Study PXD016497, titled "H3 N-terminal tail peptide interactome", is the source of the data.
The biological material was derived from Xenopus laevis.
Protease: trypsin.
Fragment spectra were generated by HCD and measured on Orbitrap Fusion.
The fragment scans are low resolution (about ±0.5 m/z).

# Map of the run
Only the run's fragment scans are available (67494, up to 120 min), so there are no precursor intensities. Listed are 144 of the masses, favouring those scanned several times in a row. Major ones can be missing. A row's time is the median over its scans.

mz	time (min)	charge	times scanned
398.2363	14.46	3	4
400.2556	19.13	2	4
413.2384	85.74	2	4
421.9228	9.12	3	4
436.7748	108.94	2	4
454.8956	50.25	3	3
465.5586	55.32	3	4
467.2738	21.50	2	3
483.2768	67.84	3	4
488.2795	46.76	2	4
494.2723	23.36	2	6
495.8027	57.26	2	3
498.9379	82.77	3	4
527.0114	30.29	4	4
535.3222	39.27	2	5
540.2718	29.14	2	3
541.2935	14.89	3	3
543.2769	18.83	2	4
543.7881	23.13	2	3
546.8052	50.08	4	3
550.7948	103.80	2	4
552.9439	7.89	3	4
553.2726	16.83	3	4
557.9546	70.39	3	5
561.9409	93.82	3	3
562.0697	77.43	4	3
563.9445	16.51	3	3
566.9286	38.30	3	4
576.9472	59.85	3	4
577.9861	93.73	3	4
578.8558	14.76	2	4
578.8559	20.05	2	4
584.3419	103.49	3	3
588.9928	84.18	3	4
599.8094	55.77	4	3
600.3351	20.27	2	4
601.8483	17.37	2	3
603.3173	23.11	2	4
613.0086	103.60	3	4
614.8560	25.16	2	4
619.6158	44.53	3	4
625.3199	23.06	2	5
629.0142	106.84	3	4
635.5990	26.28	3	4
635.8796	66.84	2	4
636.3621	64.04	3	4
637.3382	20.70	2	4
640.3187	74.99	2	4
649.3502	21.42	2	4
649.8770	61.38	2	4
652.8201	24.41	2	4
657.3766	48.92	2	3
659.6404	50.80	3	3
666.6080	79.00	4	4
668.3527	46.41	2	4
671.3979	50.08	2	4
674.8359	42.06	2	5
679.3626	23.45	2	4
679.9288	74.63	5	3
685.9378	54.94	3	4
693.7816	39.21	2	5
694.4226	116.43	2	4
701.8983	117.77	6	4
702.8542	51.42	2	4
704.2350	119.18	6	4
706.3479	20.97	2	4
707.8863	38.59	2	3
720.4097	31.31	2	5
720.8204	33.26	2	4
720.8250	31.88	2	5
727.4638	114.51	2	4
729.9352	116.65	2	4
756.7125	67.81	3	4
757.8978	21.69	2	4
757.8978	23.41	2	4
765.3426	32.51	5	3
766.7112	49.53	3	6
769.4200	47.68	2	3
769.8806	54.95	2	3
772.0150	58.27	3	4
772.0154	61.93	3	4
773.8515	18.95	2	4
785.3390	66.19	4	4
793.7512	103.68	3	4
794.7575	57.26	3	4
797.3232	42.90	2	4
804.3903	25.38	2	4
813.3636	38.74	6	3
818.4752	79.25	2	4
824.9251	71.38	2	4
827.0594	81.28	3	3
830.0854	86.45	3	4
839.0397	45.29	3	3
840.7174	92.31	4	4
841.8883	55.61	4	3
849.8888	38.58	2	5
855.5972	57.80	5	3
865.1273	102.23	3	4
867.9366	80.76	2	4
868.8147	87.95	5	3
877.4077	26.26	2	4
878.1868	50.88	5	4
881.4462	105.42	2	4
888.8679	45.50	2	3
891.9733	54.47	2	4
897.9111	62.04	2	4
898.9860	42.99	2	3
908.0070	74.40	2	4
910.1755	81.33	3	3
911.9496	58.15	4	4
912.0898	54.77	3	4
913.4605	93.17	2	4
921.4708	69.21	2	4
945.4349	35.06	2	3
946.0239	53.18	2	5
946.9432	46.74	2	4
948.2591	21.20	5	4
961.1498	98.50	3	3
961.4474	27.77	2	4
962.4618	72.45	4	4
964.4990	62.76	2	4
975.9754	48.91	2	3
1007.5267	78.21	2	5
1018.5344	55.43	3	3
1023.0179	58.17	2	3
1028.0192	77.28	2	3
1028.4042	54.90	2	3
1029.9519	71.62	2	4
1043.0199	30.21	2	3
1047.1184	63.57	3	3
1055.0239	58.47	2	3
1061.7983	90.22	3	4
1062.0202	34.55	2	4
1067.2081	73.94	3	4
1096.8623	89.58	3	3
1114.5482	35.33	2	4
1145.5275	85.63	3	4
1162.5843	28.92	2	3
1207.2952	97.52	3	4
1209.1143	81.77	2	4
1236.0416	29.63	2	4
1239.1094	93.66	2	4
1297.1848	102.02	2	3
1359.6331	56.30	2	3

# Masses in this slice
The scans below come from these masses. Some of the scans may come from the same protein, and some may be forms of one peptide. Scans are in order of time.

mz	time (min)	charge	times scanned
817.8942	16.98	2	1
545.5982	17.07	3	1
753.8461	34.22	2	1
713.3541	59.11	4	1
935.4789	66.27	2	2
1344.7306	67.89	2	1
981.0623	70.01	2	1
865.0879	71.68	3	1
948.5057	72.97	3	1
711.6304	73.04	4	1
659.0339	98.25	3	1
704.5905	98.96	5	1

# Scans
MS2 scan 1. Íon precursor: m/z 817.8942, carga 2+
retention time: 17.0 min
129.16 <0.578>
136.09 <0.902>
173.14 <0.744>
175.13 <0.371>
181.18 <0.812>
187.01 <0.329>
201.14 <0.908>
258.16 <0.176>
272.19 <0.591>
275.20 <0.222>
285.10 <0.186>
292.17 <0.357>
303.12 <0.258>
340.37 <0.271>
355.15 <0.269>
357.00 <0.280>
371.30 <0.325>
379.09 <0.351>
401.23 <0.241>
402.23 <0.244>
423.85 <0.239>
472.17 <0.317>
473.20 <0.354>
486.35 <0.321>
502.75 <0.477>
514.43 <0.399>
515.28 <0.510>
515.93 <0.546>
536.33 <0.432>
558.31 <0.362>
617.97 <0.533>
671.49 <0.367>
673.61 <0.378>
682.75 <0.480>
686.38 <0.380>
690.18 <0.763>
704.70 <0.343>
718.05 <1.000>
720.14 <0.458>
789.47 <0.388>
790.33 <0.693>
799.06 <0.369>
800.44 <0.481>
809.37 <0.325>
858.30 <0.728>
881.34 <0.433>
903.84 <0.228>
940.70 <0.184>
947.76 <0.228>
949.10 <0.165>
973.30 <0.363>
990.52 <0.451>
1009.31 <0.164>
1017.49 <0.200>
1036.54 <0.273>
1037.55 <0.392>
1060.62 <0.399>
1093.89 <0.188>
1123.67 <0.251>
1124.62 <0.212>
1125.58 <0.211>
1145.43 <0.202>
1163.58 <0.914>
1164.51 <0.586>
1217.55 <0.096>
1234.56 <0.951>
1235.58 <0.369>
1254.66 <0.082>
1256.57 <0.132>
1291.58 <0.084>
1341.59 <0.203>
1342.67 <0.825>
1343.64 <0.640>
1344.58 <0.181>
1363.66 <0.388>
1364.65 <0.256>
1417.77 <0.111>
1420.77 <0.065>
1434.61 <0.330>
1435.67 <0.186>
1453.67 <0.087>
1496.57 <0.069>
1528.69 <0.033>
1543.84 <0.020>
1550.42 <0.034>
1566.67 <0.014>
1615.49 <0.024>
Peptide: SLAEACSDGDVNAVRK (prob. 0.99)
From: Ankyrin repeat and KH domain-containing protein 1 isoform X1 (LOC108710905, A0A1L8GXE6)
Annotated peaks:
* 129.16 = y1-H2O
* 173.14 = a2
* 201.14 = b2
* 272.19 = b3
* 303.12 = y2
* 401.23 = b4
* 402.23 = y3
* 472.17 = b5
* 473.20 = y4
* 617.97 = y12(2+)
* 686.38 = y6
* 718.05 = y14(2+)
* 858.30 = y8
* 1060.62 = y10
* 1145.43 = b12-NH3
* 1163.58 = y11
* 1164.51 = y11 isotope
* 1217.55 = y12-NH3
* 1234.56 = y12
* 1235.58 = y12 isotope
* 1363.66 = y13
* 1364.65 = y13 isotope
* 1434.61 = y14
* 1435.67 = y14 isotope

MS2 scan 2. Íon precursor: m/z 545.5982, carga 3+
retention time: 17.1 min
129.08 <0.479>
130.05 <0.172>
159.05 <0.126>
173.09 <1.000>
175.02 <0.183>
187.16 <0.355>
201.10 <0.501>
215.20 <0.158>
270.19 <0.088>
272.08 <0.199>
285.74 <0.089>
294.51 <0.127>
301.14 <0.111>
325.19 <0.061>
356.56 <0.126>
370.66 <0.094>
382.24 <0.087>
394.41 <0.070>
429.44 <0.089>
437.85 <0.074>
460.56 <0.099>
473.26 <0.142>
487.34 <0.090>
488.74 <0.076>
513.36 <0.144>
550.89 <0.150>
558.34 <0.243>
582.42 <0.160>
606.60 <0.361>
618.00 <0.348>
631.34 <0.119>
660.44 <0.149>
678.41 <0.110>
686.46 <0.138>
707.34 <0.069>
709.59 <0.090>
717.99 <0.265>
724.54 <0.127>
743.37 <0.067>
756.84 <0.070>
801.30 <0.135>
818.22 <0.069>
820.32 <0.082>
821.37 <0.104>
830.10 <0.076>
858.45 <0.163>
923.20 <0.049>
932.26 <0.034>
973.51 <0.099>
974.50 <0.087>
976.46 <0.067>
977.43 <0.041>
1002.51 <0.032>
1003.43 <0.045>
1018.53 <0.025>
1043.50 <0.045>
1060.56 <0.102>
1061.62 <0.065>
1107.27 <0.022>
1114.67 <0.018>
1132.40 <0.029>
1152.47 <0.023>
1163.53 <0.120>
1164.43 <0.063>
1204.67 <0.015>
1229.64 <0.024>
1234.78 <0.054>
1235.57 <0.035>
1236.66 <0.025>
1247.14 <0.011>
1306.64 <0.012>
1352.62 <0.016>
The same neutral mass as scan 1, in a different charge state and at about the same time. Shared peaks include scan 1's b3, y4, y6, y8, y10, y11, y12(2+) and y14(2+).
Peptide: SLAEACSDGDVNAVRK (prob. 0.99)
From: Ankyrin repeat and KH domain-containing protein 1 isoform X1 (LOC108710905, A0A1L8GXE6)
Annotated peaks:
* 129.08 = y1-H2O
* 173.09 = a2
* 201.10 = b2
* 272.08 = b3
* 325.19 = y9(3+)
* 473.26 = y4
* 487.34 = y9(2+)
* 582.42 = y11(2+)
* 618.00 = y12(2+)
* 686.46 = y6
* 717.99 = y14(2+)
* 801.30 = y7
* 858.45 = y8
* 973.51 = y9
* 1043.50 = y10-NH3
* 1060.56 = y10
* 1061.62 = y10 isotope
* 1163.53 = y11
* 1164.43 = y11 isotope

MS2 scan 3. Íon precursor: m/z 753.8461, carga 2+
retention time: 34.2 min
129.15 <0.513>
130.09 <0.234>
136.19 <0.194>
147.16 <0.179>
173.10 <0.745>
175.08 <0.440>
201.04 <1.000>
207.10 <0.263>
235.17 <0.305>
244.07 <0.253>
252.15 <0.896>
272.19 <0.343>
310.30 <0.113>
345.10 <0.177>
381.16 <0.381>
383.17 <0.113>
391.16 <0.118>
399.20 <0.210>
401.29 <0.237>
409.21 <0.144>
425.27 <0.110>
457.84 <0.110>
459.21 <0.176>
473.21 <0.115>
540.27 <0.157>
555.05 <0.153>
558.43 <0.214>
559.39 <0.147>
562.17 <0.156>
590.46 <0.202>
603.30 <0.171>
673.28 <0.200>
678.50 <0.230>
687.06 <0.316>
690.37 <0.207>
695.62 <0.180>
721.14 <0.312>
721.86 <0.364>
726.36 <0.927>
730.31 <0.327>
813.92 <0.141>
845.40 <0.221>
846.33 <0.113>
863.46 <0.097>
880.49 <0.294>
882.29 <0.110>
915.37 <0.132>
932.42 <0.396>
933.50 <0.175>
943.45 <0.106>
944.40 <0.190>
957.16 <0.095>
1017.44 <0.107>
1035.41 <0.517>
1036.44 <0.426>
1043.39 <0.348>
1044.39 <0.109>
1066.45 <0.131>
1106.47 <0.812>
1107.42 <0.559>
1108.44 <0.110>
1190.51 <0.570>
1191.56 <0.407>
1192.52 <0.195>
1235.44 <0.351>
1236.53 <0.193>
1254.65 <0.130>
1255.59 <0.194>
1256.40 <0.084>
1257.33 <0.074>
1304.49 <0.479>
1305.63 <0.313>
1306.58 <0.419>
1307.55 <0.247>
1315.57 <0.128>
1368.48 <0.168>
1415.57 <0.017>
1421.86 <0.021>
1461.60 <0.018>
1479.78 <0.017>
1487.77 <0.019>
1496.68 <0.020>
Against scan 2, this peptide measures about 128.10 Da lighter. Recurring here: scan 2's b2 and b3. Shifted by that mass: scan 2's y4 to 345.10 (y3 here), y6 to 558.43 (y5 here), y7 to 673.28 (y6 here), y8 to 730.31 (y7 here), y9 to 845.40 (y8 here).
Peptide: SLAEACSDGDVNAVR (prob. 0.99)
From: Ankyrin repeat and KH domain-containing protein 1 isoform X1 (LOC108710905, A0A1L8GXE6)
Annotated peaks:
* 173.10 = a2
* 175.08 = y1
* 201.04 = b2
* 244.07 = a3
* 272.19 = b3
* 345.10 = y3
* 383.17 = b4-H2O
* 401.29 = b4
* 457.84 = y9-H2O(2+)
* 459.21 = y4
* 540.27 = y5-H2O
* 558.43 = y5
* 673.28 = y6
* 730.31 = y7
* 845.40 = y8
* 846.33 = y8 isotope
* 915.37 = y9-NH3
* 932.42 = y9
* 933.50 = y9 isotope
* 1017.44 = y10-H2O
* 1035.41 = y10
* 1036.44 = y10 isotope
* 1106.47 = y11
* 1107.42 = y11 isotope
* 1235.44 = y12
* 1236.53 = y12 isotope
* 1306.58 = y13
* 1307.55 = y13 isotope
* 1315.57 = b14-NH3

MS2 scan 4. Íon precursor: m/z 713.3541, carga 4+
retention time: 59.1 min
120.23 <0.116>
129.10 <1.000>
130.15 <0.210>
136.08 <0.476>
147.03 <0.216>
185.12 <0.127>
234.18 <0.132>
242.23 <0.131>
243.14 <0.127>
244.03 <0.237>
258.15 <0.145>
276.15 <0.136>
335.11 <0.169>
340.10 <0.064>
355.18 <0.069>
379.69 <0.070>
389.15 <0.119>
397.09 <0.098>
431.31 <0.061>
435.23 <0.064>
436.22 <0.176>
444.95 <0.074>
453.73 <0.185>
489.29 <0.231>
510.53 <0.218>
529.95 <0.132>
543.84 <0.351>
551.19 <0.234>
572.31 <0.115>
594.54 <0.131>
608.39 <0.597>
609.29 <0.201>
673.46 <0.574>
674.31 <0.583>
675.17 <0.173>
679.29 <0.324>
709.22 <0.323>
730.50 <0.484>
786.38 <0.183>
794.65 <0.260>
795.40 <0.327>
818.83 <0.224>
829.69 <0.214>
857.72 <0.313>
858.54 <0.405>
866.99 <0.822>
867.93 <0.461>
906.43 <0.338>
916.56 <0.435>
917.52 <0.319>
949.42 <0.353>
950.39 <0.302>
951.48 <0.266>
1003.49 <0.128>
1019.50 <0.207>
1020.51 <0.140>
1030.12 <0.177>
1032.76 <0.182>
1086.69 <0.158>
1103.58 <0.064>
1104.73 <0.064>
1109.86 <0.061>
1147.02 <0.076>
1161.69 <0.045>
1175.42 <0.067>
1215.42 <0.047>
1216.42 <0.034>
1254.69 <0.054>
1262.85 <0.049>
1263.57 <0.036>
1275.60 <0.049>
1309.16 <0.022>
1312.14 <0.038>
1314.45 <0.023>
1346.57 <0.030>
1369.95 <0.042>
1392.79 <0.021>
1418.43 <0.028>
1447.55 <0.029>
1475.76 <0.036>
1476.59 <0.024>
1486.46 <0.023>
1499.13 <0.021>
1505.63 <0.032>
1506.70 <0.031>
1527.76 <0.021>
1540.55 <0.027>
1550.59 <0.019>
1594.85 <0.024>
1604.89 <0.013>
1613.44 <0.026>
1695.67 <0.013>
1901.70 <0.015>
Peptide: TREGNDLYHEMIESGVINLKDTTSK (prob. 0.99)
From: ATP synthase subunit beta (atp5f1b.S, Q7ZWR6)
Annotated peaks:
* 129.10 = y1-H2O
* 136.08 = Imm-Y
* 147.03 = y1
* 234.18 = y2
* 258.15 = b2
* 276.15 = y5(2+)
* 335.11 = y3
* 340.10 = y6(2+)
* 436.22 = y4
* 453.73 = y8(2+)
* 510.53 = y9(2+)
* 543.84 = b9(2+)
* 551.19 = y5
* 608.39 = b10(2+)
* 679.29 = y6
* 730.50 = b12(2+)
* 786.38 = b7
* 794.65 = b13(2+)
* 818.83 = y15(2+)
* 866.99 = b15(2+)
* 906.43 = y8
* 916.56 = b16(2+)
* 949.42 = b8
* 1019.50 = y9
* 1020.51 = y9 isotope
* 1030.12 = b18(2+)
* 1032.76 = y18(2+)
* 1086.69 = b19(2+)
* 1147.02 = y20(2+)
* 1215.42 = b10
* 1216.42 = b10 isotope
* 1309.16 = b23(2+)
* 1346.57 = b11

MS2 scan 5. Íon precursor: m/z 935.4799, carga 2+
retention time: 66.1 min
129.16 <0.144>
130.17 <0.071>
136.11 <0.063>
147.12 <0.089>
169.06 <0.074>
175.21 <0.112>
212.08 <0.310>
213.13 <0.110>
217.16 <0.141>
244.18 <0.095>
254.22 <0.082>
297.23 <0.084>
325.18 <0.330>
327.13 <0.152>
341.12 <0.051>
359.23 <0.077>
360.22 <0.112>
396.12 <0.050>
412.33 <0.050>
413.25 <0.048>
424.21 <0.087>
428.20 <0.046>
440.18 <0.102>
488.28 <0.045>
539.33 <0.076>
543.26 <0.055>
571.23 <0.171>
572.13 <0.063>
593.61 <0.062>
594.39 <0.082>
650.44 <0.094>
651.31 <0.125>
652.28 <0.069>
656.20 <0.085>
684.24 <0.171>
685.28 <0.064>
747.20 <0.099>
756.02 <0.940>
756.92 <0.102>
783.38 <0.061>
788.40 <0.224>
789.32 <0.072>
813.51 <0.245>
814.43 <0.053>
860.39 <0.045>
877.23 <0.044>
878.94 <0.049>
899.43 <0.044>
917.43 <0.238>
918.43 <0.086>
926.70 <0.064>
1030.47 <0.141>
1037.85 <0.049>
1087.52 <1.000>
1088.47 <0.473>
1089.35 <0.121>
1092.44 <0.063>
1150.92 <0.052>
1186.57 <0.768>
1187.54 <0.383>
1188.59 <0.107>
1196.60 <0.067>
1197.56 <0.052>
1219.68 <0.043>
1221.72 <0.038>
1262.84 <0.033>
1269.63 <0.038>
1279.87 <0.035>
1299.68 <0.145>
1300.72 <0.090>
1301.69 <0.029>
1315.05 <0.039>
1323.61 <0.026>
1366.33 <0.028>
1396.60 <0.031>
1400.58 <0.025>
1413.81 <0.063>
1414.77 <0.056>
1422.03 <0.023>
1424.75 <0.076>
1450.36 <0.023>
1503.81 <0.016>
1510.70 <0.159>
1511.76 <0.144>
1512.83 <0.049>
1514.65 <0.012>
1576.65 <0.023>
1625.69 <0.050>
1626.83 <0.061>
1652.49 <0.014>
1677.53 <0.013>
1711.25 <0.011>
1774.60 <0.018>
Peptide: IMDPNIVGLEHYEIAR (prob. 0.99)
From: a variant or close relative of ATP synthase subunit beta (atp5f1b.S, Q7ZWR6)
Annotated peaks:
* 136.11 = Imm-Y
* 175.21 = y1
* 217.16 = a2
* 341.12 = y3-H2O
* 359.23 = y3
* 360.22 = b3
* 440.18 = b4-NH3
* 488.28 = y4
* 543.26 = a5
* 571.23 = b5
* 572.13 = b5 isotope
* 650.44 = y11(2+)
* 651.31 = y5
* 652.28 = y5 isotope
* 656.20 = a6
* 684.24 = b6
* 685.28 = b6 isotope
* 756.02 = y13(2+)
* 783.38 = b7
* 788.40 = y6
* 789.32 = y6 isotope
* 813.51 = y14(2+)
* 878.94 = y15(2+)
* 899.43 = y7-H2O
* 917.43 = y7
* 918.43 = y7 isotope
* 1030.47 = y8
* 1087.52 = y9
* 1088.47 = y9 isotope
* 1186.57 = y10
* 1187.54 = y10 isotope
* 1219.68 = b11
* 1299.68 = y11
* 1300.72 = y11 isotope
* 1396.60 = y12-NH3
* 1413.81 = y12
* 1414.77 = y12 isotope
* 1510.70 = y13
* 1625.69 = y14
* 1626.83 = y14 isotope

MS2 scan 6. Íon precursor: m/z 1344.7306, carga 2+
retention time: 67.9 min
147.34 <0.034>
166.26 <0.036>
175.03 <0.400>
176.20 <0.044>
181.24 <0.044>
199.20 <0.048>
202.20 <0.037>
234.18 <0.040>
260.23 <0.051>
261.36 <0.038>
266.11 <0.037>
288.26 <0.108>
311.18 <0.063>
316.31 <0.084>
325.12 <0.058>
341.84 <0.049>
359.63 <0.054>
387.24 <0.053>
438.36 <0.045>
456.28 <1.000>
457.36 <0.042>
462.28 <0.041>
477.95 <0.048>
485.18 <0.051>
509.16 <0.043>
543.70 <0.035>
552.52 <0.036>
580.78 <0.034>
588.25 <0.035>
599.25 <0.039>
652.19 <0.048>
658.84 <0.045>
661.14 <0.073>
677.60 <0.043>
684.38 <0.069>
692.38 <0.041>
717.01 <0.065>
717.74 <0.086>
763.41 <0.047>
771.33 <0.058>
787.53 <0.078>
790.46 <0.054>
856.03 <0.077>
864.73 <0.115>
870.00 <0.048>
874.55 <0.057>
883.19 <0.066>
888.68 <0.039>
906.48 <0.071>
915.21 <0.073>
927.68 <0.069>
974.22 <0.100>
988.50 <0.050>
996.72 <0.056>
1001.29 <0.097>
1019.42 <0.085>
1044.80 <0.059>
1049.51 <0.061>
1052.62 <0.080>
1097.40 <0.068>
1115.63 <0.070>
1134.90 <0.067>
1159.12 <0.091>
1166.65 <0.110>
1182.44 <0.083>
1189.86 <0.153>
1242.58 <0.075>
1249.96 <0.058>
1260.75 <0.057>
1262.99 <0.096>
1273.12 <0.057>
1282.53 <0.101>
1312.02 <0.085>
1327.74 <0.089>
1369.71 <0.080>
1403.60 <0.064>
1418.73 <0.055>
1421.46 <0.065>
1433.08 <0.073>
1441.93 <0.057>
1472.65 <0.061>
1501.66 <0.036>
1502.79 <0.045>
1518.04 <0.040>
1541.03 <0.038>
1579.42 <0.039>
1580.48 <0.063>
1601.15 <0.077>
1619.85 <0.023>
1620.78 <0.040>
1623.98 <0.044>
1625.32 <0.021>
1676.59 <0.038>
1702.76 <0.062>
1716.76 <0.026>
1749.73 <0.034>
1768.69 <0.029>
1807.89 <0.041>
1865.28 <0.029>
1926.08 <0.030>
Peptide: unassigned

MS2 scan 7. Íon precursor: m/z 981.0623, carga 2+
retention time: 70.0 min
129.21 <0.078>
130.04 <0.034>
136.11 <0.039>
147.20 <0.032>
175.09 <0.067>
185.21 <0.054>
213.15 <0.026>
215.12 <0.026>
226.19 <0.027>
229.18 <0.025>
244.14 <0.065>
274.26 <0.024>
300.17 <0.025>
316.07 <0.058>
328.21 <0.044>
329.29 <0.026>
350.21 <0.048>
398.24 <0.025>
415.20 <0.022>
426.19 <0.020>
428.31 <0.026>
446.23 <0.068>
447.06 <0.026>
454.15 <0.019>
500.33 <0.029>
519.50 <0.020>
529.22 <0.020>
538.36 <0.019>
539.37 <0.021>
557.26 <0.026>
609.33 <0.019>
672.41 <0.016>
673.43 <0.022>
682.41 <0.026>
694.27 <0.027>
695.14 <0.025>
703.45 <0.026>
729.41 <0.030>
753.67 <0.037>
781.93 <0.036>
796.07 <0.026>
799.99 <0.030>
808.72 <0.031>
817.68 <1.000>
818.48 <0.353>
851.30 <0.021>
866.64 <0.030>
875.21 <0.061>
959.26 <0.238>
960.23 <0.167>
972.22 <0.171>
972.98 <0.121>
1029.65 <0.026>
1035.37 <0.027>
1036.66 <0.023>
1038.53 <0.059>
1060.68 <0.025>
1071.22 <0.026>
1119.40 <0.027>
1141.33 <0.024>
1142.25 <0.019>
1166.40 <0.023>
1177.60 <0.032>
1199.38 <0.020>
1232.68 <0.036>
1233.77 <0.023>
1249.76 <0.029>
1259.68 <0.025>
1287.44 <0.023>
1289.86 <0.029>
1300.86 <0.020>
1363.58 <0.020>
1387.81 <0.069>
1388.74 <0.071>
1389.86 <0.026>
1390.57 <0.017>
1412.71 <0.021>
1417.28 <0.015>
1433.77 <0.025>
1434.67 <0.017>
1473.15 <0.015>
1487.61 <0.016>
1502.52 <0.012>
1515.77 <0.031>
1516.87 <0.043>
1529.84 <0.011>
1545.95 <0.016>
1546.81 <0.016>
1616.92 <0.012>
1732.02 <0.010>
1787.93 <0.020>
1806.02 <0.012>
Peptide: VLDAGTPIRIPVGPETLGR (prob. 0.99)
From: ATP synthase subunit beta (atp5f1b.S, Q7ZWR6)
Annotated peaks:
* 175.09 = y1
* 185.21 = a2
* 213.15 = b2
* 215.12 = y2-NH3
* 300.17 = a3
* 446.23 = y4
* 447.06 = y4 isotope
* 529.22 = a6
* 539.37 = b6-H2O
* 672.41 = y6
* 729.41 = y7
* 781.93 = y15(2+)
* 817.68 = y16(2+)
* 972.22 = precursor-H2O(2+)
* 1036.66 = b10
* 1038.53 = y10
* 1177.60 = y11-NH3
* 1232.68 = b12
* 1233.77 = b12 isotope
* 1387.81 = y13-NH3
* 1388.74 = y13-NH3 isotope
* 1515.77 = b15

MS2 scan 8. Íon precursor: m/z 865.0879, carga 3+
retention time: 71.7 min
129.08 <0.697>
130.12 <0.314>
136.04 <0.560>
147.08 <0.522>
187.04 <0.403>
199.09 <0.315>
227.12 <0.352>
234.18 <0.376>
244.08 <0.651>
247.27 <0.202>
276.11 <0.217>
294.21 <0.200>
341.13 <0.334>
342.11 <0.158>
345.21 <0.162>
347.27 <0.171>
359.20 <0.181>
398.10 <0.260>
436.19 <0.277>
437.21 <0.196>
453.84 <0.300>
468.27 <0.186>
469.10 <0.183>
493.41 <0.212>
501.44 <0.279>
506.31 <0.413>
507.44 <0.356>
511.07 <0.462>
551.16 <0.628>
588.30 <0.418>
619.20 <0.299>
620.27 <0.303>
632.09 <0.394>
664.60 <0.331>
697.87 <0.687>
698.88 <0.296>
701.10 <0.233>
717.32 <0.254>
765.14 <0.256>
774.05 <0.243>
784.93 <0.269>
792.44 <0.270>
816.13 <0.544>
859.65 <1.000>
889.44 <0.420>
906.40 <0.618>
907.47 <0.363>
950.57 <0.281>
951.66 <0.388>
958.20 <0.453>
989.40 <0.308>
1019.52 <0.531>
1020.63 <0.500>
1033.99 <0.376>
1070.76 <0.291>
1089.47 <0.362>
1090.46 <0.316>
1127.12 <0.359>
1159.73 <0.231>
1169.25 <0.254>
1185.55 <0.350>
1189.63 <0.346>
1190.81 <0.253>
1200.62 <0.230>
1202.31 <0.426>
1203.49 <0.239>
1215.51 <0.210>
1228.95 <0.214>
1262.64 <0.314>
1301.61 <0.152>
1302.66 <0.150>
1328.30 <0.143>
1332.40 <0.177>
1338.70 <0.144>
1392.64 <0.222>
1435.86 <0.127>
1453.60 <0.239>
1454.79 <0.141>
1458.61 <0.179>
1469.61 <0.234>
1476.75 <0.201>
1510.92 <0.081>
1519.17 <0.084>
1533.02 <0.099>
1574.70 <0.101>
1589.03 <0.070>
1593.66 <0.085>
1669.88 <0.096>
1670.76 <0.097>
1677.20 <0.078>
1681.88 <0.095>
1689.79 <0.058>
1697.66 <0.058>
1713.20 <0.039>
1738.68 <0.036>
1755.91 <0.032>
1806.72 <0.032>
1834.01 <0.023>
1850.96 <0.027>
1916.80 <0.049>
Compared with scan 4, this peptide measures about 257.15 Da lighter. The peaks in common include scan 4's y1, y2, y4, y5, y5(2+), y8, y8(2+) and y9.
Peptide: EGNDLYHEMIESGVINLKDTTSK (prob. 0.99)
From: ATP synthase subunit beta (atp5f1b.S, Q7ZWR6)
Annotated peaks:
* 129.08 = y1-H2O
* 136.04 = Imm-Y
* 147.08 = y1
* 187.04 = b2
* 234.18 = y2
* 276.11 = y5(2+)
* 398.10 = b4-H2O
* 436.19 = y4
* 453.84 = y8(2+)
* 511.07 = b5-H2O
* 551.16 = y5
* 588.30 = y11(2+)
* 632.09 = y12(2+)
* 765.14 = y20(3+)
* 792.44 = y7
* 906.40 = y8
* 907.47 = y8 isotope
* 951.66 = y17(2+)
* 958.20 = b17(2+) or b8
* 1019.52 = y9
* 1089.47 = b9 or y19(2+)
* 1202.31 = b10
* 1203.49 = b10 isotope
* 1215.51 = b22-NH3(2+) or b22-H2O(2+)
* 1262.64 = y12
* 1574.70 = b14

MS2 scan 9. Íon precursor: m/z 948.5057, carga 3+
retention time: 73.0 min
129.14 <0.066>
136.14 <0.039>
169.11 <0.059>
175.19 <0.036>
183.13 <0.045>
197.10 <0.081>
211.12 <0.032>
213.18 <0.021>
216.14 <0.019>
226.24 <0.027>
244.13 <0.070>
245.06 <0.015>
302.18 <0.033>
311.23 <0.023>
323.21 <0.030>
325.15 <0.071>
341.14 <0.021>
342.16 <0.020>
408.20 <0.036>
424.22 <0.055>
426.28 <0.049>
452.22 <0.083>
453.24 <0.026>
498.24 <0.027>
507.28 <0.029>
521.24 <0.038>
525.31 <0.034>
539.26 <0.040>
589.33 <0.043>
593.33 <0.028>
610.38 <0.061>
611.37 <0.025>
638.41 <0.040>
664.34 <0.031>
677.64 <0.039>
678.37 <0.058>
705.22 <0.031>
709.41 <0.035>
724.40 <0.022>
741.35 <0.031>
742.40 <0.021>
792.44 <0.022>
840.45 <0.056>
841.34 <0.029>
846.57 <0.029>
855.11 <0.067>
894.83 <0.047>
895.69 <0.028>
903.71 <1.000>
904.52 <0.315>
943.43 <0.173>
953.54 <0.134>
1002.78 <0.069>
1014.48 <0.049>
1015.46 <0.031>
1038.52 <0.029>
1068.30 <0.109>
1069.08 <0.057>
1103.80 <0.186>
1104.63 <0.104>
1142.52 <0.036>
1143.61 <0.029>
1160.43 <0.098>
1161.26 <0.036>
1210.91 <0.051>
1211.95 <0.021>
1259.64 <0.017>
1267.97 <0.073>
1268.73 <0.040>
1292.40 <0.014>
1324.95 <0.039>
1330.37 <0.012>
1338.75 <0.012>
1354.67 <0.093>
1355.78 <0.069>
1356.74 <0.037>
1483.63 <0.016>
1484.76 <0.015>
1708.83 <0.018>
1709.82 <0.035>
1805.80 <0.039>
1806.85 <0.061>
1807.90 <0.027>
Peptide: VPINTLAMVVPPQEPDKAPEQLATER (prob. 0.99)
From: Ankyrin repeat and KH domain-containing protein 1 isoform X1 (LOC108710905, A0A1L8GXE6)
Annotated peaks:
* 169.11 = a2
* 175.19 = y1
* 197.10 = b2
* 424.22 = b4
* 507.28 = b5-H2O
* 525.31 = b5
* 589.33 = y5
* 610.38 = a6
* 638.41 = b6
* 709.41 = b7
* 840.45 = b8
* 841.34 = b8 isotope
* 855.11 = y15(2+)
* 903.71 = y16(2+)
* 943.43 = y8
* 1014.48 = y9
* 1015.46 = y9 isotope
* 1038.52 = b10
* 1068.30 = y19(2+)
* 1103.80 = y20(2+)
* 1142.52 = y10
* 1143.61 = y10 isotope
* 1160.43 = y21(2+)
* 1354.67 = y12
* 1355.78 = y12 isotope
* 1483.63 = y13
* 1484.76 = y13 isotope
* 1708.83 = y15
* 1805.80 = y16

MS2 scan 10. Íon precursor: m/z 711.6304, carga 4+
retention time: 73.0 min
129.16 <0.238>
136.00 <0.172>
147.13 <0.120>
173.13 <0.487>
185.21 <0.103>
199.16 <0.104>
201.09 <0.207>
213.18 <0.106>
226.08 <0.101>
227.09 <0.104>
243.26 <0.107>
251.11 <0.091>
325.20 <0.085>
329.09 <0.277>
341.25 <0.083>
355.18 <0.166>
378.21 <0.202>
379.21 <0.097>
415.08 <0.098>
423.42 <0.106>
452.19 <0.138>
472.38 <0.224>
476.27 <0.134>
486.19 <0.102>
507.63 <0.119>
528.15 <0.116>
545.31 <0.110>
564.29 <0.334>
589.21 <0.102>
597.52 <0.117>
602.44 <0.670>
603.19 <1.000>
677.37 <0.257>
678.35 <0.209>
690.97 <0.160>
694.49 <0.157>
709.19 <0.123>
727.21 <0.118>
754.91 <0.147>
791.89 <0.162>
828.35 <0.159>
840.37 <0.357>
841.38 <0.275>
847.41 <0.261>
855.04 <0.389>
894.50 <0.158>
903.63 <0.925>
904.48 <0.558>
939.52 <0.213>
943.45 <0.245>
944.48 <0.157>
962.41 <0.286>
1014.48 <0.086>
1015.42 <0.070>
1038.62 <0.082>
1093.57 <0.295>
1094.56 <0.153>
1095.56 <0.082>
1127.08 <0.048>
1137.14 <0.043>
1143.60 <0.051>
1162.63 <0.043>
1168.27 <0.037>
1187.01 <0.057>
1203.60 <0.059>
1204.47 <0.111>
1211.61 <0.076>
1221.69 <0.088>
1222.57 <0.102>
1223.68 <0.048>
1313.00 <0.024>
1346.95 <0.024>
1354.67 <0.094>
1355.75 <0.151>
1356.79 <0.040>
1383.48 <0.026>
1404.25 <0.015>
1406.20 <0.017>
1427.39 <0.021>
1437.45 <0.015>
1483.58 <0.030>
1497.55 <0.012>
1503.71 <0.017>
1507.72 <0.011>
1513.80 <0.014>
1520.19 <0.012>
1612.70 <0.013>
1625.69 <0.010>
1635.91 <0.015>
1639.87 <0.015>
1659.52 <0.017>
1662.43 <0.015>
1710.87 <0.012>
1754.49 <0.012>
Same neutral mass as scan 9, at another charge and at about the same time. Shared peaks include that scan's b10, y5, y8, y9, y12, y13, y15(2+) and y16(2+).
Peptide: VPINTLAMVVPPQEPDKAPEQLATER (prob. 0.90)
From: Ankyrin repeat and KH domain-containing protein 1 isoform X1 (LOC108710905, A0A1L8GXE6)
Annotated peaks:
* 472.38 = y8(2+)
* 476.27 = y4
* 589.21 = y5
* 828.35 = y7-H2O
* 840.37 = b8
* 855.04 = y15(2+)
* 894.50 = y16-H2O(2+)
* 903.63 = y16(2+)
* 939.52 = b9
* 943.45 = y8
* 944.48 = y8 isotope
* 1014.48 = y9
* 1015.42 = y9 isotope
* 1038.62 = b10
* 1354.67 = y12
* 1483.58 = y13

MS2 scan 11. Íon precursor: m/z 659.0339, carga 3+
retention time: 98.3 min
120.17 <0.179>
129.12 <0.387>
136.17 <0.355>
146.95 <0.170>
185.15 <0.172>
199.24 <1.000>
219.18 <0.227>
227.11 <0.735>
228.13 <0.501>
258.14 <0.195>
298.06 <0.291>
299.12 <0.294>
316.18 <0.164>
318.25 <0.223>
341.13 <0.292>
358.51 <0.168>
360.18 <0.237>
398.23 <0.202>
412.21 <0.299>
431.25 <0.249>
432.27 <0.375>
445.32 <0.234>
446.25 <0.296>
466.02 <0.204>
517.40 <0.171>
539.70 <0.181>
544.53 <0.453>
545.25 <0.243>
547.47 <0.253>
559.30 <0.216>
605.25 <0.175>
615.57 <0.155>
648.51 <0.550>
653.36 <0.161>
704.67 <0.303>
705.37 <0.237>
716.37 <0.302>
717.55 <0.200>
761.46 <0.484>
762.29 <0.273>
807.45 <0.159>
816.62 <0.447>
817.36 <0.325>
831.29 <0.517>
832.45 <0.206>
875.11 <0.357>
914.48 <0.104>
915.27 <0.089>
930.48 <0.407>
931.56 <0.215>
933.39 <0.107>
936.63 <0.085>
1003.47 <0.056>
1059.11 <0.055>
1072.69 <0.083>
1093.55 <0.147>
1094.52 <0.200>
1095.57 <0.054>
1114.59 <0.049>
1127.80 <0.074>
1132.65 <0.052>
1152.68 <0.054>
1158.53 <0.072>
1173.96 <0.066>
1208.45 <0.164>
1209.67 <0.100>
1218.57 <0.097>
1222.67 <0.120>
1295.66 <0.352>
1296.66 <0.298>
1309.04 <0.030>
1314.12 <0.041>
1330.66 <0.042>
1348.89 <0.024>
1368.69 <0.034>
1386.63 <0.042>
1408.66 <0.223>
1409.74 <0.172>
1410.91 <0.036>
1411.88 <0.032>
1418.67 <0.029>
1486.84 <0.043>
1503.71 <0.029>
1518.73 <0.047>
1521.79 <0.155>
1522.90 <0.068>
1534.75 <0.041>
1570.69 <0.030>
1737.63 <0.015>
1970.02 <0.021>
Peptide: LLVQLLSDYVDELNKGR (prob. 0.99)
From: HEAT repeat-containing protein 1 (heatr1.S, A0A1L8G1R9)
Annotated peaks:
* 136.17 = Imm-Y
* 199.24 = a2
* 227.11 = b2
* 360.18 = y3
* 466.02 = y8(2+)
* 547.47 = y9(2+)
* 605.25 = y10(2+)
* 648.51 = y11(2+)
* 653.36 = precursor-H2O(3+)
* 704.67 = y12(2+)
* 716.37 = y6
* 761.46 = y13(2+)
* 816.62 = y14-H2O(2+)
* 831.29 = y7
* 832.45 = y7 isotope
* 875.11 = y15(2+)
* 930.48 = y8
* 1093.55 = y9
* 1208.45 = y10
* 1295.66 = y11
* 1296.66 = y11 isotope
* 1408.66 = y12
* 1409.74 = y12 isotope
* 1503.71 = y13-H2O
* 1521.79 = y13
* 1522.90 = y13 isotope

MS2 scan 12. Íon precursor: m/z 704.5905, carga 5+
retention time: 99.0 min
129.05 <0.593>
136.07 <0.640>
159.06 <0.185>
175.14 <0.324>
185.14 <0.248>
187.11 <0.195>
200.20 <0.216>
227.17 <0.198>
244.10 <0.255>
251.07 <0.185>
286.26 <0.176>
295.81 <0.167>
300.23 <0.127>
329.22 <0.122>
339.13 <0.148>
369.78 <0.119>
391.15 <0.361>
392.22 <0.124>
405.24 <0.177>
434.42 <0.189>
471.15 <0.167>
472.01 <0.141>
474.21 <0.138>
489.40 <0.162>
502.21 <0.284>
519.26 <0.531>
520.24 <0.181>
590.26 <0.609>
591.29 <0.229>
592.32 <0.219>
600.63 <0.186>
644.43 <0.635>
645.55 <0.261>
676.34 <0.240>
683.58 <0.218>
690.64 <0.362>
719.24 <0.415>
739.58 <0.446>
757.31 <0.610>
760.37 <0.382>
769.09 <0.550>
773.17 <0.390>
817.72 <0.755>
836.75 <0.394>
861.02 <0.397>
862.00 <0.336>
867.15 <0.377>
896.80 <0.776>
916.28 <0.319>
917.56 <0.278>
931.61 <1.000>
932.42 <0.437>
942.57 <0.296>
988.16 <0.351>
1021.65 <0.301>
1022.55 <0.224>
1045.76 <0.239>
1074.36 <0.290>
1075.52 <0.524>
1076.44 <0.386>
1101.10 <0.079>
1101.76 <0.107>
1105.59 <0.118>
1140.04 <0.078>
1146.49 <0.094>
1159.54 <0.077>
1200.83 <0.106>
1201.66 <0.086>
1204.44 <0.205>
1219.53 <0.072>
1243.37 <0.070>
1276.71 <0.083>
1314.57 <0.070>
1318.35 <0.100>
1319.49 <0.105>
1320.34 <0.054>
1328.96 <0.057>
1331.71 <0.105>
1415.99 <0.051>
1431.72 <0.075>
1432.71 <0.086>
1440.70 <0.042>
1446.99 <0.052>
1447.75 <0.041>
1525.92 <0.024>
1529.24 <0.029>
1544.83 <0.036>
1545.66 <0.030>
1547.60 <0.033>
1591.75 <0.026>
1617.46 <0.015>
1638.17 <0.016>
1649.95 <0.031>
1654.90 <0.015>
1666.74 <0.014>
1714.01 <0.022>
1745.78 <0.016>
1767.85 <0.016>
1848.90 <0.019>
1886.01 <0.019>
Peptide: KGFTPLILAATAGHVGVVEILLDKGADIEAQSER (prob. 0.99)
From: Ankyrin repeat and KH domain-containing protein 1 isoform X1 (LOC108710905, A0A1L8GXE6)
Annotated peaks:
* 175.14 = y1
* 295.81 = y5(2+)
* 391.15 = y3
* 392.22 = y3 isotope
* 471.15 = b9(2+)
* 474.21 = y8(2+)
* 502.21 = y4-NH3
* 519.26 = y4
* 520.24 = y4 isotope
* 590.26 = y5
* 591.29 = y5 isotope
* 644.43 = b6
* 645.55 = b6 isotope
* 719.24 = y6
* 739.58 = b15(2+)
* 757.31 = b7
* 760.37 = y21(3+)
* 817.72 = b17(2+)
* 836.75 = y24(3+)
* 867.15 = b18(2+)
* 896.80 = b27(3+)
* 931.61 = b19(2+)
* 988.16 = b20(2+)
* 1021.65 = y19(2+)
* 1075.52 = y10
* 1076.44 = y10 isotope
* 1101.10 = b22(2+)
* 1140.04 = y21(2+)
* 1431.72 = y13
* 1544.83 = y14
* 1545.66 = y14 isotope
* 1886.01 = y17

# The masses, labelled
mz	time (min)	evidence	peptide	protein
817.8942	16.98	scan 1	SLAEACSDGDVNAVRK	Ankyrin repeat and KH domain-containing protein 1 isoform X1 (A0A1L8GXE6)
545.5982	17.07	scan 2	SLAEACSDGDVNAVRK	Ankyrin repeat and KH domain-containing protein 1 isoform X1 (A0A1L8GXE6)
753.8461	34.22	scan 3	SLAEACSDGDVNAVR	Ankyrin repeat and KH domain-containing protein 1 isoform X1 (A0A1L8GXE6)
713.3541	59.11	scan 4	TREGNDLYHEMIESGVINLKDTTSK	atp5f1b.S
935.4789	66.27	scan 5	IMDPNIVGLEHYEIAR	a variant or close relative of atp5f1b.S
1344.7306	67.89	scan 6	unlabelled	-
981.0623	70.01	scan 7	VLDAGTPIRIPVGPETLGR	atp5f1b.S
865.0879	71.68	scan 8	EGNDLYHEMIESGVINLKDTTSK	atp5f1b.S
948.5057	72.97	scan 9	VPINTLAMVVPPQEPDKAPEQLATER	Ankyrin repeat and KH domain-containing protein 1 isoform X1 (A0A1L8GXE6)
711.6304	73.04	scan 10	VPINTLAMVVPPQEPDKAPEQLATER	Ankyrin repeat and KH domain-containing protein 1 isoform X1 (A0A1L8GXE6)
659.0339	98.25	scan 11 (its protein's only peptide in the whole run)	LLVQLLSDYVDELNKGR	heatr1.S (rests on one peptide)
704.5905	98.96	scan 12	KGFTPLILAATAGHVGVVEILLDKGADIEAQSER	Ankyrin repeat and KH domain-containing protein 1 isoform X1 (A0A1L8GXE6)

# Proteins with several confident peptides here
- Scans 1, 2, 3, 9, 10 and 12: 4 peptides of Ankyrin repeat and KH domain-containing protein 1 isoform X1 (LOC108710905, A0A1L8GXE6). These scans cover residues 190-205, 700-725 and 1052-1085 of its 2489 residues.
- Scans 4, 5, 7 and 8: 4 peptides of ATP synthase subunit beta (atp5f1b.S, Q7ZWR6) or of its close relatives.